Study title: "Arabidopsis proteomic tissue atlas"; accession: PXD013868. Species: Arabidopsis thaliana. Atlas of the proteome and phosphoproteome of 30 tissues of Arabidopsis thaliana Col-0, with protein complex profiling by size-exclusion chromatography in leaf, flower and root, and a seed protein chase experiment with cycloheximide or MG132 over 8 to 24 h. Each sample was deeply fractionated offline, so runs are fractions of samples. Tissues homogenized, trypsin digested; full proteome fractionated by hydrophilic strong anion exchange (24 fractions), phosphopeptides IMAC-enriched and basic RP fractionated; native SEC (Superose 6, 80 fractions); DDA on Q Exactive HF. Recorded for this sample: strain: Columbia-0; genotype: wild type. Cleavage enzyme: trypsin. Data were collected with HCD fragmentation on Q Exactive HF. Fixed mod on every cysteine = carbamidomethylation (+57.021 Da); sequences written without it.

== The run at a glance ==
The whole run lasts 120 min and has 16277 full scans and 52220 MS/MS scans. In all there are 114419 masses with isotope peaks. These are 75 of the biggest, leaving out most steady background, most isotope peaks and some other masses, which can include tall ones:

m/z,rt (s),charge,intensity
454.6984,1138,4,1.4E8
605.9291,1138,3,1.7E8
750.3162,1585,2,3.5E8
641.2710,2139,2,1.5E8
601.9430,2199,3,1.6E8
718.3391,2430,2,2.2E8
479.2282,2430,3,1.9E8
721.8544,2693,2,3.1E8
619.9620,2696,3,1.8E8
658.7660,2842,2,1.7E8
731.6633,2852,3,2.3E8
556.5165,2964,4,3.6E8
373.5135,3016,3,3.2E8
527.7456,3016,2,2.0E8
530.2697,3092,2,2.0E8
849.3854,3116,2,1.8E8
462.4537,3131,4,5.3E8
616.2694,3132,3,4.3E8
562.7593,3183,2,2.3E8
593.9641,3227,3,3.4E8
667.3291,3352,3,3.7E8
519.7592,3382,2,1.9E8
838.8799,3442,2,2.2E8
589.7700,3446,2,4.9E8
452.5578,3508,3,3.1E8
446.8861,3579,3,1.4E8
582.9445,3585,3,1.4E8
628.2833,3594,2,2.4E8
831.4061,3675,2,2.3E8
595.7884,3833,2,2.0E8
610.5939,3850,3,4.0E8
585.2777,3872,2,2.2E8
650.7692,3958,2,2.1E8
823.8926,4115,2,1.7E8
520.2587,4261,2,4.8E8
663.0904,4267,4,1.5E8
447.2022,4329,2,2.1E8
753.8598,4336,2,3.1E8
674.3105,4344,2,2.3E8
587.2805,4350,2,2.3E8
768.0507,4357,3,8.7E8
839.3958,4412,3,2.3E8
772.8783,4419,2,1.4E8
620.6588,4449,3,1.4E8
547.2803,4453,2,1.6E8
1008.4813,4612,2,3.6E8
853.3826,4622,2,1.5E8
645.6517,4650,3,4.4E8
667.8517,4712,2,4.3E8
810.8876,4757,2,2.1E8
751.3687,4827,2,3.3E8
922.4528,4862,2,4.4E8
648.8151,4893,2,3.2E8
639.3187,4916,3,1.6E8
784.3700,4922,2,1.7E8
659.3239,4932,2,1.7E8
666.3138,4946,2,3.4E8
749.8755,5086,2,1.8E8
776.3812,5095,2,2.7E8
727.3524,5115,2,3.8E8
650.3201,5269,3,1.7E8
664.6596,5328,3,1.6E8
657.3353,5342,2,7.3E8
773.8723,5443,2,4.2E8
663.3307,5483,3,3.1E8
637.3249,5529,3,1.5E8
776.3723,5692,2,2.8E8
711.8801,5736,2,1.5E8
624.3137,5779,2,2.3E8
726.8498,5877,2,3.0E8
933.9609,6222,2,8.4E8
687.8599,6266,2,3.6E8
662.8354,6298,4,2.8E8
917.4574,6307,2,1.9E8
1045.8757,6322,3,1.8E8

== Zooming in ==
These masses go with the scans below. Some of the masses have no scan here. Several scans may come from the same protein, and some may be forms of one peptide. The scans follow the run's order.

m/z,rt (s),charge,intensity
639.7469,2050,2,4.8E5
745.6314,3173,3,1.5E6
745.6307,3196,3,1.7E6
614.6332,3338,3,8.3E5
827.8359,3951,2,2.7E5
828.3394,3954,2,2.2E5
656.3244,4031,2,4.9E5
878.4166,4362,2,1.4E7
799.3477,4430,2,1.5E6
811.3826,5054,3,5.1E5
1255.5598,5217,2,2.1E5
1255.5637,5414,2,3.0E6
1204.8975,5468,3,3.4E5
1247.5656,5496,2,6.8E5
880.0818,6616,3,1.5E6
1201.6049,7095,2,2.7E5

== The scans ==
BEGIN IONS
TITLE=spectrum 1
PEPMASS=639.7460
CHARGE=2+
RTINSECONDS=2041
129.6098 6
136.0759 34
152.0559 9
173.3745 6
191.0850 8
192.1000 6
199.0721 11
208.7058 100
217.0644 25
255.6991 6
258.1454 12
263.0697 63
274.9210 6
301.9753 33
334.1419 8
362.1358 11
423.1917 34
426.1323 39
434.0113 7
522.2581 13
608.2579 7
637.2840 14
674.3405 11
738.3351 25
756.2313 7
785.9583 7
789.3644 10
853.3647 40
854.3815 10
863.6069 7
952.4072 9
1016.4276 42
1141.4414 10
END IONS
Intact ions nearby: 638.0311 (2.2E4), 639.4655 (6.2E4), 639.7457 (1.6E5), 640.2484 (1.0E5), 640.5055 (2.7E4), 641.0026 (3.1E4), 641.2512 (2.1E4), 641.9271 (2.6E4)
First choice: M[Oxidation]DYDTDVM[Oxidation]EK
Est. probability: 0.99
Source protein: hypothetical protein (AT9943_LOCUS5496, A0A7G2E7B3)
Identified fragments:
423.1917,y3
522.2581,y4
637.2840,y5
738.3351,y6
853.3647,y7
1016.4276,y8
263.0697,b2
426.1323,b3
258.1454,y2-H2O
674.3405,y6-CH4SO
789.3644,y7-CH4SO
199.0721,b2-CH4SO
362.1358,b3-CH4SO
136.0759,imm Y

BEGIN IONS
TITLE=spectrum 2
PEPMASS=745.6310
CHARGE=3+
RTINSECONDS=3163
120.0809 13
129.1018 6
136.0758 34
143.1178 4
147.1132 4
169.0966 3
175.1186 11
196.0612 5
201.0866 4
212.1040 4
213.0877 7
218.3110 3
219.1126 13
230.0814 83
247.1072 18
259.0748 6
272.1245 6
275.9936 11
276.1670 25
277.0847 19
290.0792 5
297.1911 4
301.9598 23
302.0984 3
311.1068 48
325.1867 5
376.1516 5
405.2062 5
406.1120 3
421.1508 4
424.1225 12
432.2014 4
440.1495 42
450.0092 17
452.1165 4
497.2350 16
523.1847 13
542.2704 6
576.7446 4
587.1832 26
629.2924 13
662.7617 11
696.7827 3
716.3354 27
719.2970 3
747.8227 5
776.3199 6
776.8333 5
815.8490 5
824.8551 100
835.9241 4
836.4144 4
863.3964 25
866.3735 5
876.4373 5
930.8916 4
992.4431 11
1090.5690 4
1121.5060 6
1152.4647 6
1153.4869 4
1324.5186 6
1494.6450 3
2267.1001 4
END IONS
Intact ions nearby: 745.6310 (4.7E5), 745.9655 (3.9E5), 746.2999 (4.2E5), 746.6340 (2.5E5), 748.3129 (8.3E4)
First choice: YM[Oxidation]EM[Oxidation]PGGLGDCEFSSHETR
Est. probability: 0.99
Source protein: Alpha-hydroxynitrile lyase (HNL, Q9LFT6)
Identified fragments:
175.1186,y1
276.1670,y2
405.2062,y3
542.2704,y4
629.2924,y5
716.3354,y6
863.3964,y7
432.2014,y7++
992.4431,y8
1152.4647,y9
576.7446,y9++
1324.5186,y11
662.7617,y11++
719.2970,y12++
1494.6450,y13
747.8227,y13++
776.3199,y14++
824.8551,y15++
311.1068,b2
440.1495,b3
587.1832,b4
815.8490,y15-H2O++
247.1072,b2-CH4SO
376.1516,b3-CH4SO
523.1847,b4-CH4SO
212.1040,internal PGG
259.0748,internal M[Oxidation]E-H2O
277.0847,internal M[Oxidation]E
290.0792,internal CE
325.1867,internal PGGL
406.1120,internal M[Oxidation]EM[Oxidation]-H2O
424.1225,internal M[Oxidation]EM[Oxidation]
497.2350,internal PGGLGD
120.0809,imm F
136.0758,imm Y

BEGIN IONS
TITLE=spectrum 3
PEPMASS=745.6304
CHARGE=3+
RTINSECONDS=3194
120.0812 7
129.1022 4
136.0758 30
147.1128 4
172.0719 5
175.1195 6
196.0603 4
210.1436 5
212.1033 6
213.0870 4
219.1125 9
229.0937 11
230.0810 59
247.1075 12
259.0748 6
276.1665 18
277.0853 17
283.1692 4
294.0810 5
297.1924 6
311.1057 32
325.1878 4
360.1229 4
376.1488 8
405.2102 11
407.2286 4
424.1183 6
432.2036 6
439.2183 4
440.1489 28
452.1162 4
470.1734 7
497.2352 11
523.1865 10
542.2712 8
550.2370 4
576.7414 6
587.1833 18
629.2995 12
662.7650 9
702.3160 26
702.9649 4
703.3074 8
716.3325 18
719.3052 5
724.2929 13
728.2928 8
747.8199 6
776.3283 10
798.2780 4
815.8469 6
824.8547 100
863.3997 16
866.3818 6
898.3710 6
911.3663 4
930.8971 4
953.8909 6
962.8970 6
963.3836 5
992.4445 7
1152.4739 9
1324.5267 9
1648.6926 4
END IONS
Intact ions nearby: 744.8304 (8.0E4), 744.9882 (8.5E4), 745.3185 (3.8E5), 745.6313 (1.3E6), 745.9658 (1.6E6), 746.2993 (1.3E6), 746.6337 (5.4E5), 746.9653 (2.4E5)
Same precursor as scan 2. Shared peaks include scan 2's y9, y9++, y11, y11++, y12++, y13++, y14++ and y15++.
First choice: YM[Oxidation]EM[Oxidation]PGGLGDCEFSSHETR
Est. probability: 0.99
Source protein: Alpha-hydroxynitrile lyase (HNL, Q9LFT6)
Identified fragments:
175.1195,y1
276.1665,y2
405.2102,y3
542.2712,y4
629.2995,y5
716.3325,y6
863.3997,y7
432.2036,y7++
992.4445,y8
1152.4739,y9
576.7414,y9++
1324.5267,y11
662.7650,y11++
719.3052,y12++
747.8199,y13++
776.3283,y14++
1648.6926,y15
824.8547,y15++
898.3710,y16++
962.8970,y17++
311.1057,b2
440.1489,b3
587.1833,b4
798.2780,b7
911.3663,b8
815.8469,y15-H2O++
930.8971,y17-CH4SO++
953.8909,y17-H2O++
247.1075,b2-CH4SO
376.1488,b3-CH4SO
523.1865,b4-CH4SO
212.1033,internal PGG
259.0748,internal M[Oxidation]E-H2O
277.0853,internal M[Oxidation]E
325.1878,internal PGGL
424.1183,internal M[Oxidation]EM[Oxidation]
497.2352,internal PGGLGD
120.0812,imm F
136.0758,imm Y

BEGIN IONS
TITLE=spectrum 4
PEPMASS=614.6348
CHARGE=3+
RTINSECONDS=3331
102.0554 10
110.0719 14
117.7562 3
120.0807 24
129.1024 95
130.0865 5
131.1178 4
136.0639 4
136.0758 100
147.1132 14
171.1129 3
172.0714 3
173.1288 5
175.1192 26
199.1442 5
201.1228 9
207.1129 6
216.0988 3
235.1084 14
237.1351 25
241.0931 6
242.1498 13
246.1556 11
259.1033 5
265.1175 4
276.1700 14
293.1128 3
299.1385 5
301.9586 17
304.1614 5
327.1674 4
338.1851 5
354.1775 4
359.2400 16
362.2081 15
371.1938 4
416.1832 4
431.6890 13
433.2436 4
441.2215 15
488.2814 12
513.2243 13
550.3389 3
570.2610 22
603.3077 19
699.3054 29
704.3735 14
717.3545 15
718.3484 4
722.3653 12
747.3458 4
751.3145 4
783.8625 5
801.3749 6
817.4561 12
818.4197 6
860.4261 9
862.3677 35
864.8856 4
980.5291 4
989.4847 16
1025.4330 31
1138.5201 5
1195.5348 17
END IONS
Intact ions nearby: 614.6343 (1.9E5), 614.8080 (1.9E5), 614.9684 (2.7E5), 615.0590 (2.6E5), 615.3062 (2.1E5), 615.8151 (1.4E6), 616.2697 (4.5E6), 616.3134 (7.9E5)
First choice: FKGNSIGIYYEEHER
Est. probability: 0.98
Source protein: hypothetical protein (AT9943_LOCUS5496, A0A7G2E7B3)
Identified fragments:
175.1192,y1
304.1614,y2
441.2215,y3
570.2610,y4
699.3054,y5
862.3677,y6
431.6890,y6++
1025.4330,y7
513.2243,y7++
1138.5201,y8
1195.5348,y9
783.8625,y13++
276.1700,b2
704.3735,b7
817.4561,b8
980.5291,b9
171.1129,internal IG
172.0714,internal GN
173.1288,internal SI-CO
201.1228,internal SI
241.0931,internal GNS-H2O
259.1033,internal GNS
265.1175,internal YE-CO
293.1128,internal YE
102.0554,imm E
110.0719,imm H
120.0807,imm F
136.0758,imm Y

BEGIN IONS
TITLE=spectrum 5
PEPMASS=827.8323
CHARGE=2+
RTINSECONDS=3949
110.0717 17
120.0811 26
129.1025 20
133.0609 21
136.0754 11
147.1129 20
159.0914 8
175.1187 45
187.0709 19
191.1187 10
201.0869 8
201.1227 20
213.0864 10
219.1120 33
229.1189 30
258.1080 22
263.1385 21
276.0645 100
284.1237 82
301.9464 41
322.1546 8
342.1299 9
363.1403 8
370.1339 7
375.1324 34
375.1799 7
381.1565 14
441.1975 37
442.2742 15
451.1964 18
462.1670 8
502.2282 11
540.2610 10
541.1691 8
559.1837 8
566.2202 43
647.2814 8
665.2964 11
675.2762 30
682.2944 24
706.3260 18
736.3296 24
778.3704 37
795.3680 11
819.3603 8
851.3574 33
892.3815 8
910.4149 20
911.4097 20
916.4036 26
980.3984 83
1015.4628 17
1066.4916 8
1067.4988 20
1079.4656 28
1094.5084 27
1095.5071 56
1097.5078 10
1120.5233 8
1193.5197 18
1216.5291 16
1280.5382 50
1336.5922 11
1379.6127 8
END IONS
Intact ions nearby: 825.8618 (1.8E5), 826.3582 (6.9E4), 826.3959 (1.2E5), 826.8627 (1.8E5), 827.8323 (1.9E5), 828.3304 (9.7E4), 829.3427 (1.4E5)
First choice: DCVSNVEDAVDEM[Oxidation]R
Est. probability: 0.90
Source protein: Pectinesterase inhibitor domain-containing protein (At2g01610, A0A178VWT9)
Identified fragments:
175.1187,y1
322.1546,y2
451.1964,y3
566.2202,y4
665.2964,y5
736.3296,y6
851.3574,y7
980.3984,y8
1079.4656,y9
1193.5197,y10
1280.5382,y11
1379.6127,y12
276.0645,b2
375.1324,b3
462.1670,b4
675.2762,b6
502.2282,y4-CH4SO
647.2814,y5-H2O
916.4036,y8-CH4SO
1015.4628,y9-CH4SO
559.1837,b5-NH3

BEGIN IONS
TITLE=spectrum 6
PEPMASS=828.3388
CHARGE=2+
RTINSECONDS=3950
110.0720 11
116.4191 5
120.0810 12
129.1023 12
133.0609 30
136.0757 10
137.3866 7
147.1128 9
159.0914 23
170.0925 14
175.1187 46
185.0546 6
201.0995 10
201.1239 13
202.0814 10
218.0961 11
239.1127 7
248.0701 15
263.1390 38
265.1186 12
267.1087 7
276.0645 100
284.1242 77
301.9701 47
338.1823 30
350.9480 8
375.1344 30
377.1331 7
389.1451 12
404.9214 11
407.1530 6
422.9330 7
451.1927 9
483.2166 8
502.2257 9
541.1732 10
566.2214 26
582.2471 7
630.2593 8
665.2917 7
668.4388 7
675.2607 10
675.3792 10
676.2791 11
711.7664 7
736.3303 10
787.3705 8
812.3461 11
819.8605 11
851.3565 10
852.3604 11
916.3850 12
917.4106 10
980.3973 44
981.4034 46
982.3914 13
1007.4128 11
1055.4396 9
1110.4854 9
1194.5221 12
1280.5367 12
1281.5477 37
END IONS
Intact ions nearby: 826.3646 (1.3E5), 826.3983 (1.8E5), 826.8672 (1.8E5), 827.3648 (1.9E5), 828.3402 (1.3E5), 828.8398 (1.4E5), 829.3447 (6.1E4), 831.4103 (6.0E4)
First choice: DCVSNVEDAVDEM[Oxidation]R with an M+1 precursor
Est. probability: 0.99
Source protein: Pectinesterase inhibitor domain-containing protein (At2g01610, A0A178VWT9)
Identified fragments:
175.1187,y1
451.1927,y3
566.2214,y4
665.2917,y5
736.3303,y6
851.3565,y7
980.3973,y8
1280.5367,y11
276.0645,b2
375.1344,b3
502.2257,y4-CH4SO
248.0701,a2
852.3604,y7 isotope
981.4034,y8 isotope
1281.5477,y11 isotope

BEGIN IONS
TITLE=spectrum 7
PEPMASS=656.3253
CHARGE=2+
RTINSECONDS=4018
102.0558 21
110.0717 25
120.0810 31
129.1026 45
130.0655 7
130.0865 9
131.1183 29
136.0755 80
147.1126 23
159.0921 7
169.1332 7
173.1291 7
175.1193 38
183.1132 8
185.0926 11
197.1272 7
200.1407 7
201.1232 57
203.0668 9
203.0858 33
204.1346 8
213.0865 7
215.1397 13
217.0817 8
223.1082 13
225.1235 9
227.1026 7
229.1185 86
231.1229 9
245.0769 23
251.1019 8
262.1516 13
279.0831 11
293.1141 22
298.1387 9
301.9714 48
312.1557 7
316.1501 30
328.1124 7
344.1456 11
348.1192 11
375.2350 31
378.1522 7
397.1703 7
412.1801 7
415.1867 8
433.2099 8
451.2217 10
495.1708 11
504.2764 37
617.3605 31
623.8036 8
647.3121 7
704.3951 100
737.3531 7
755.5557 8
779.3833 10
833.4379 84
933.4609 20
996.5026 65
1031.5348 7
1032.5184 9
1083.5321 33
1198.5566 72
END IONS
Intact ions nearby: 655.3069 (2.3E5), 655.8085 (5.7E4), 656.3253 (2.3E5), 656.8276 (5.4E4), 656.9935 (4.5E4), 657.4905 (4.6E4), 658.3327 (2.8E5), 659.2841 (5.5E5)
First choice: LN[Deamidated]SYESLELSR
Est. probability: 0.99
Source protein: Clathrin heavy chain 2 (CHC2, Q0WLB5) (or a close relative)
Identified fragments:
175.1193,y1
262.1516,y2
375.2350,y3
504.2764,y4
617.3605,y5
704.3951,y6
833.4379,y7
996.5026,y8
1083.5321,y9
1198.5566,y10
229.1185,b2
316.1501,b3
298.1387,b3-H2O
201.1232,a2
203.0668,internal N[Deamidated]S
217.0817,internal ES
223.1082,internal SY-CO
251.1019,internal SY
293.1141,internal YE
495.1708,internal N[Deamidated]SYE
102.0558,imm E
136.0755,imm Y

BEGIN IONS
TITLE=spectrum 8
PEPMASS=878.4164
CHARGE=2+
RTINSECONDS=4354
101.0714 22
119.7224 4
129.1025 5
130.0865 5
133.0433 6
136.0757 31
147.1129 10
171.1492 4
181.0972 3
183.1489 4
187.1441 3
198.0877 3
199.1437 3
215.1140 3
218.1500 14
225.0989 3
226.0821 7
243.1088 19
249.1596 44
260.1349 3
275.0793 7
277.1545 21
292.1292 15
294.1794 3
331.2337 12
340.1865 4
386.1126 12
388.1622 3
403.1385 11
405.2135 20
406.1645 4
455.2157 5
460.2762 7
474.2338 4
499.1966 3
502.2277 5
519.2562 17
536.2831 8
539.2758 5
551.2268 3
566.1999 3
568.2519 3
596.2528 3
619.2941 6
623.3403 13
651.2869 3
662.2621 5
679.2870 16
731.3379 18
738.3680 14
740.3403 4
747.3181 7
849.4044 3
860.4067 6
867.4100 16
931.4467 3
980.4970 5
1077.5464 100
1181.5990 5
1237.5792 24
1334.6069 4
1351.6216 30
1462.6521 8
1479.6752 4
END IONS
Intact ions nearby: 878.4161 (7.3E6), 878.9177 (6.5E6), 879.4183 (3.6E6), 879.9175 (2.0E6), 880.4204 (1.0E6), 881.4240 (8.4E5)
First choice: LYQNCPIEDYELAK
Est. probability: 0.99
Source protein: Alpha-hydroxynitrile lyase (HNL, Q9LFT6)
Identified fragments:
147.1129,y1
218.1500,y2
331.2337,y3
460.2762,y4
623.3403,y5
738.3680,y6
867.4100,y7
980.4970,y8
1077.5464,y9
539.2758,y9++
1237.5792,y10
619.2941,y10++
1351.6216,y11
1479.6752,y12
740.3403,y12++
277.1545,b2
405.2135,b3
519.2562,b4
679.2870,b5
129.1025,y1-H2O
130.0865,y1-NH3
849.4044,y7-H2O
1462.6521,y12-NH3
731.3379,y12-H2O++
502.2277,b4-NH3
662.2621,b5-NH3
249.1596,a2
215.1140,internal QN-CO
243.1088,internal QN
275.0793,internal NC
292.1292,internal YQ
340.1865,internal PIE
403.1385,internal QNC
455.2157,internal PIED
566.1999,internal YQNC
747.3181,internal PIEDYE
101.0714,imm Q
133.0433,imm C(cam)
136.0757,imm Y

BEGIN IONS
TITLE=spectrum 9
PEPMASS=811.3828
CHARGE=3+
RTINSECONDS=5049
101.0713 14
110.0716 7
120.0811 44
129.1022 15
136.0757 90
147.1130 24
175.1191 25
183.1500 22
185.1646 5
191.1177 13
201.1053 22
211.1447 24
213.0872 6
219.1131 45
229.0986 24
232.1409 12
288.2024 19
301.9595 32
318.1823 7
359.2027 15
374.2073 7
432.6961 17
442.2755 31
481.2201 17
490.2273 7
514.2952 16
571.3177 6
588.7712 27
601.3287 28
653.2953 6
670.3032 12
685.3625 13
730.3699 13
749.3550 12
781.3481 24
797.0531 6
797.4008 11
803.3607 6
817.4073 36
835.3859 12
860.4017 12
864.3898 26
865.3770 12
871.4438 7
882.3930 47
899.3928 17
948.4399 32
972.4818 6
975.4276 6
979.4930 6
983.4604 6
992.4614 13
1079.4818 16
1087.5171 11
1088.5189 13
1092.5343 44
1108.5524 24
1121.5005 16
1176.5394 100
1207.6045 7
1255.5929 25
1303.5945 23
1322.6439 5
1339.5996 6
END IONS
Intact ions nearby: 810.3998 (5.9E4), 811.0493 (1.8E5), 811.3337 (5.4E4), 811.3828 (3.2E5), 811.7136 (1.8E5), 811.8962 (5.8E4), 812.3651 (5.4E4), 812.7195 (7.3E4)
First choice: HDLESAQTPLYPMMSESPELR with an M+1 precursor
Est. probability: 0.99
Source protein: Protein LIFEGUARD 2 (LFG2, Q9M1V9)
Identified fragments:
175.1191,y1
288.2024,y2
514.2952,y4
601.3287,y5
730.3699,y6
817.4073,y7
948.4399,y8
1079.4818,y9
1176.5394,y10
588.7712,y10++
1339.5996,y11
670.3032,y11++
653.2953,b6
781.3481,b7
882.3930,b8
490.2273,b9++
1092.5343,b10
1255.5929,b11
864.3898,b8-H2O
865.3770,b8-NH3
432.6961,b8-H2O++
481.2201,b9-H2O++
183.1500,internal PL-CO
201.1053,internal PM-CO
211.1447,internal PL
229.0986,internal PM
374.2073,internal PLY
101.0713,imm Q
110.0716,imm H
136.0757,imm Y

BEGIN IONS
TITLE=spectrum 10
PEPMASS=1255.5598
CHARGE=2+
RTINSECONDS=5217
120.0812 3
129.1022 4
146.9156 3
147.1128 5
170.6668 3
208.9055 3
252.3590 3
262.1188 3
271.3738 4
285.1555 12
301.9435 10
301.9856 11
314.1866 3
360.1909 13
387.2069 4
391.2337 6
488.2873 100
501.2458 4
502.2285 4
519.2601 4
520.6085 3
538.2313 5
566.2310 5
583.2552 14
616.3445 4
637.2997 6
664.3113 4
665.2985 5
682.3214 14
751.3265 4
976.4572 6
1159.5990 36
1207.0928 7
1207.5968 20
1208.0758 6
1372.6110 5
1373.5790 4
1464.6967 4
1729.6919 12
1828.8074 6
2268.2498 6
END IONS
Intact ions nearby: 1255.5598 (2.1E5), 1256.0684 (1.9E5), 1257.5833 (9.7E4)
First choice: YSFNAVVTQQDM[Oxidation]DDTYQPPFK
Est. probability: 0.90
Source protein: Beta-D-xylosidase 4 (BXL4, Q9FLG1)
Identified fragments:
147.1128,y1
391.2337,y3
488.2873,y4
616.3445,y5
1828.8074,y15
583.2552,b5
682.3214,b6
129.1022,y1-H2O
566.2310,b5-NH3
664.3113,b6-H2O
665.2985,b6-NH3
262.1188,internal FN
285.1555,internal NAV
120.0812,imm F

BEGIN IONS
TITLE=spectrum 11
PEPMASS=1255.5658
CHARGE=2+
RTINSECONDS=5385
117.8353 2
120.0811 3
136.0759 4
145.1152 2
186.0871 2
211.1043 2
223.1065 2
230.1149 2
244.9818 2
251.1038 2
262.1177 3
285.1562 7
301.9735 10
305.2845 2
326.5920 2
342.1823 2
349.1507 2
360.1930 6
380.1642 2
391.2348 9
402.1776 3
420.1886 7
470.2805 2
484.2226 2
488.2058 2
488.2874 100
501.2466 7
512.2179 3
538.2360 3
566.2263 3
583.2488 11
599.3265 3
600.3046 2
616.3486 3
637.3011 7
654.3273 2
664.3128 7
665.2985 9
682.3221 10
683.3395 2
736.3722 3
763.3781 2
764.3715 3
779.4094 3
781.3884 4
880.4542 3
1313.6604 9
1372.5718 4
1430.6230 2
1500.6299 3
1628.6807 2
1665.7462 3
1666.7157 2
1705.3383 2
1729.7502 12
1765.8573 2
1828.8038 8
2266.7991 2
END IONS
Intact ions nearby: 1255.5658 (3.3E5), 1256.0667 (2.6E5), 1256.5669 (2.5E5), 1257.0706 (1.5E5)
The same precursor as scan 10, but 3 min later. Shared peaks include that scan's b5, b6, y3, y4, y5 and y15.
First choice: YSFNAVVTQQDM[Oxidation]DDTYQPPFK
Est. probability: 0.99
Source protein: Beta-D-xylosidase 4 (BXL4, Q9FLG1)
Identified fragments:
391.2348,y3
488.2874,y4
616.3486,y5
779.4094,y6
880.4542,y7
1372.5718,y11
1500.6299,y12
1628.6807,y13
1729.7502,y14
1828.8038,y15
251.1038,b2
512.2179,b4
583.2488,b5
682.3221,b6
781.3884,b7
599.3265,y5-NH3
1665.7462,y14-CH4SO
380.1642,b3-H2O
566.2263,b5-NH3
664.3128,b6-H2O
665.2985,b6-NH3
763.3781,b7-H2O
764.3715,b7-NH3
223.1065,a2
484.2226,a4
654.3273,a6
186.0871,internal NA
230.1149,internal TQ
262.1177,internal FN
285.1562,internal NAV
342.1823,internal PPF
349.1507,internal SFN
420.1886,internal SFNA
120.0811,imm F
136.0759,imm Y

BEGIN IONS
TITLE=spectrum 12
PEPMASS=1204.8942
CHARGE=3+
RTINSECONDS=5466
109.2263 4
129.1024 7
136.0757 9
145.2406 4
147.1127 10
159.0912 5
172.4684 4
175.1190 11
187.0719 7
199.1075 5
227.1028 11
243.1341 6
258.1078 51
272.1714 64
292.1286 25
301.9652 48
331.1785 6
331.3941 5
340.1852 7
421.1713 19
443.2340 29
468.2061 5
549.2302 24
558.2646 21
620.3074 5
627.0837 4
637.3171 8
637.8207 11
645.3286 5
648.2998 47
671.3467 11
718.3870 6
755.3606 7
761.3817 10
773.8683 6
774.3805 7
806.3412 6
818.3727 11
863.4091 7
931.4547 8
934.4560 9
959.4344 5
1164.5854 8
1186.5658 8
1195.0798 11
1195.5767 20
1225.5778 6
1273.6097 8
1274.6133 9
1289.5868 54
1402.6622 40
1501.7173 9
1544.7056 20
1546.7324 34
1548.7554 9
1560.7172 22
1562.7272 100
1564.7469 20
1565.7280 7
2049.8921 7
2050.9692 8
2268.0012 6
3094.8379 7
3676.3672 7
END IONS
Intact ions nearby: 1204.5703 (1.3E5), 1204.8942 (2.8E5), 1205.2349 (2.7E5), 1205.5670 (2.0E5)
First choice: no peptide assigned

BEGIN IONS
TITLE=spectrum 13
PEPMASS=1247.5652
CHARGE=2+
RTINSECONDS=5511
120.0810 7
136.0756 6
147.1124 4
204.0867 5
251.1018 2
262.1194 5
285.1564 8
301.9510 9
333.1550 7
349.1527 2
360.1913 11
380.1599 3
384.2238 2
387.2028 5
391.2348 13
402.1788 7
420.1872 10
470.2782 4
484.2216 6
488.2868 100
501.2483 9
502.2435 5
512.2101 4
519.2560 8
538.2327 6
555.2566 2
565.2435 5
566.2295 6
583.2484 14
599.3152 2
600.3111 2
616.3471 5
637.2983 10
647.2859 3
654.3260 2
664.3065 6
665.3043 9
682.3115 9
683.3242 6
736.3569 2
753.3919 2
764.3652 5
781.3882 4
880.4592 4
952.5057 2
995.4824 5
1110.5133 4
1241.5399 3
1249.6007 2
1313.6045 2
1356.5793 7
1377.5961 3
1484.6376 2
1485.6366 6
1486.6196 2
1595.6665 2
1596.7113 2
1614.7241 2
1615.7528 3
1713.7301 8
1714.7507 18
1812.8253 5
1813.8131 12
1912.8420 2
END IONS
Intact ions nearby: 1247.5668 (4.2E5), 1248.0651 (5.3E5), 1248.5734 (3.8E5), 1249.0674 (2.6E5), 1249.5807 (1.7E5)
Relative to scan 10, the neutral mass is about 15.99 Da lighter. Shared peaks include scan 10's b5, b6, y1, y3, y4 and y5. Moved by the same mass: scan 10's y15 to 1812.8253.
First choice: YSFNAVVTQQDMDDTYQPPFK
Est. probability: 0.99
Source protein: Beta-D-xylosidase 4 (BXL4, Q9FLG1)
Identified fragments:
147.1124,y1
391.2348,y3
488.2868,y4
616.3471,y5
880.4592,y7
995.4824,y8
1110.5133,y9
1241.5399,y10
1356.5793,y11
1484.6376,y12
1713.7301,y14
1812.8253,y15
251.1018,b2
512.2101,b4
583.2484,b5
682.3115,b6
781.3882,b7
470.2782,y4-H2O
599.3152,y5-NH3
1595.6665,y13-NH3
380.1599,b3-H2O
565.2435,b5-H2O
566.2295,b5-NH3
664.3065,b6-H2O
665.3043,b6-NH3
764.3652,b7-NH3
484.2216,a4
555.2566,a5
654.3260,a6
753.3919,a7
262.1194,internal FN
285.1564,internal NAV
333.1550,internal FNA
349.1527,internal SFN
384.2238,internal NAVV
420.1872,internal SFNA
120.0810,imm F
136.0756,imm Y

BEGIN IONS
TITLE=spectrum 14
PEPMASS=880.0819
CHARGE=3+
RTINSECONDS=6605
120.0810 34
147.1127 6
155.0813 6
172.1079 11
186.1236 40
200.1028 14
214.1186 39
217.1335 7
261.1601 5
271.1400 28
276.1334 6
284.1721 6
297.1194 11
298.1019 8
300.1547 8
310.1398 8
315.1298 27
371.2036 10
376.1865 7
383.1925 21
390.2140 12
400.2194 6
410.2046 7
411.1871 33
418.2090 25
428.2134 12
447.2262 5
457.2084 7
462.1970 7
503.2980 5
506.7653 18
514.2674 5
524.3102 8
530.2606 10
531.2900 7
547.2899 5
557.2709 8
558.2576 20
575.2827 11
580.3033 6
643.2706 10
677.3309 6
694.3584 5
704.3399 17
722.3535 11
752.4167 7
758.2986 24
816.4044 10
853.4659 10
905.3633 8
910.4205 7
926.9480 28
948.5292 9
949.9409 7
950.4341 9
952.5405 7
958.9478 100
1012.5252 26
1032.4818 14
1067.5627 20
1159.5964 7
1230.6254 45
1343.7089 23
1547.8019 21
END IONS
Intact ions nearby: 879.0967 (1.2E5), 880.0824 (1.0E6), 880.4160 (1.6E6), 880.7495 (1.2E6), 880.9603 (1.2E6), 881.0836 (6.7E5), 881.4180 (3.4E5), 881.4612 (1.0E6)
First choice: QADLFFPPDFADDFPVAM[Oxidation]QVSHK
Est. probability: 0.99
Source protein: Clathrin heavy chain 2 (CHC2, Q0WLB5) (or a close relative)
Identified fragments:
147.1127,y1
284.1721,y2
371.2036,y3
816.4044,y7
1012.5252,y9
506.7653,y9++
1159.5964,y10
580.3033,y10++
910.4205,y16++
958.9478,y17++
1032.4818,y18++
200.1028,b2
315.1298,b3
428.2134,b4
575.2827,b5
722.3535,b6
948.5292,y9-CH4SO
926.9480,y17-CH4SO++
949.9409,y17-H2O++
950.4341,y17-NH3++
297.1194,b3-H2O
298.1019,b3-NH3
410.2046,b4-H2O
411.1871,b4-NH3
557.2709,b5-H2O
558.2576,b5-NH3
704.3399,b6-H2O
172.1079,a2
400.2194,a4
547.2899,a5
261.1601,internal LF
300.1547,internal ADL
310.1398,internal PPD
376.1865,internal DLF
447.2262,internal ADLF
457.2084,internal FPPD
643.2706,internal PPDFAD
120.0810,imm F
Likely interfering peptide: NVGFIYDVTDITLYK, 2+, precursor 880.96. Ions: b2 214.1186, b3 271.1400, b4 418.2090, y4 524.3102, b5 531.2900, b6 694.3584, y6 752.4167, y7 853.4659, y8 952.5405, y9 1067.5627, y10 1230.6254, y11 1343.7089, y13 1547.8019

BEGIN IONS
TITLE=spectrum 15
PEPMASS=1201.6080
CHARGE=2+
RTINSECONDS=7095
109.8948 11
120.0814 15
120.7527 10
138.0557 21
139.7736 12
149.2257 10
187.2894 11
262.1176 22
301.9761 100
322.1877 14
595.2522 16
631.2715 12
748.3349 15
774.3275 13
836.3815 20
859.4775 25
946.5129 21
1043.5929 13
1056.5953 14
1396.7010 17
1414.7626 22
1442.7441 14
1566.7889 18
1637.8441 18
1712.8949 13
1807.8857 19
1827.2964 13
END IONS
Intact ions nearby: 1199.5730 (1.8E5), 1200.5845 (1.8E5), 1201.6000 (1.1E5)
First choice: AM[Oxidation]YNVGLAGLTYWSPNVNIFR
Est. probability: 0.90
Source protein: Beta-D-xylosidase 4 (BXL4, Q9FLG1)
Identified fragments:
322.1877,y2
859.4775,y7
946.5129,y8
1396.7010,y11
1566.7889,y13
1637.8441,y14
595.2522,b5
748.3349,b7-NH3
120.0814,imm F

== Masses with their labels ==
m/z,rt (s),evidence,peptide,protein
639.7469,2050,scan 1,M[Oxidation]DYDTDVM[Oxidation]EK,hypothetical protein (A0A7G2E7B3)
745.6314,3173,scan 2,YM[Oxidation]EM[Oxidation]PGGLGDCEFSSHETR,HNL
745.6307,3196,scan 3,YM[Oxidation]EM[Oxidation]PGGLGDCEFSSHETR,HNL
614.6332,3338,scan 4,FKGNSIGIYYEEHER,hypothetical protein (A0A7G2E7B3)
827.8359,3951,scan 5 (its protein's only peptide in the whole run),DCVSNVEDAVDEM[Oxidation]R,Pectinesterase inhibitor domain-containing protein (A0A178VWT9) (rests on one peptide)
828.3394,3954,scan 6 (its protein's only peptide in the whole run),DCVSNVEDAVDEM[Oxidation]R with an M+1 precursor,Pectinesterase inhibitor domain-containing protein (A0A178VWT9) (rests on one peptide)
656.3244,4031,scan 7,LN[Deamidated]SYESLELSR,CHC2 (or a close relative)
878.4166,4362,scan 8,LYQNCPIEDYELAK,HNL
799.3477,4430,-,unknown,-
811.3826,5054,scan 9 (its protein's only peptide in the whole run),HDLESAQTPLYPMMSESPELR with an M+1 precursor,LFG2 (rests on one peptide)
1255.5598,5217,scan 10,YSFNAVVTQQDM[Oxidation]DDTYQPPFK,BXL4
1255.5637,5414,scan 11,YSFNAVVTQQDM[Oxidation]DDTYQPPFK,BXL4
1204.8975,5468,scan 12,unknown,-
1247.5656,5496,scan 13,YSFNAVVTQQDMDDTYQPPFK,BXL4
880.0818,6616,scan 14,QADLFFPPDFADDFPVAM[Oxidation]QVSHK,CHC2 (or a close relative)
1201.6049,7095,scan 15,AM[Oxidation]YNVGLAGLTYWSPNVNIFR,BXL4

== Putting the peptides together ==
- Scans 1 and 4: 2 peptides of hypothetical protein (AT9943_LOCUS5496, A0A7G2E7B3). These scans cover residues 737-751 and 809-818 of its 1043 residues.
- Scans 2, 3 and 8: 2 peptides of Alpha-hydroxynitrile lyase (HNL, Q9LFT6). These scans cover residues 122-140 and 158-171 of its 258 residues.
- Scans 7 and 14: 2 peptides of Clathrin heavy chain 2 (CHC2, Q0WLB5). These scans cover residues 260-282 and 440-450 of its 1703 residues. Each could also come from a close relative.
- Scans 10, 11, 13 and 15: 2 peptides of Beta-D-xylosidase 4 (BXL4, Q9FLG1). These scans cover residues 158-178 and 241-261 of its 784 residues.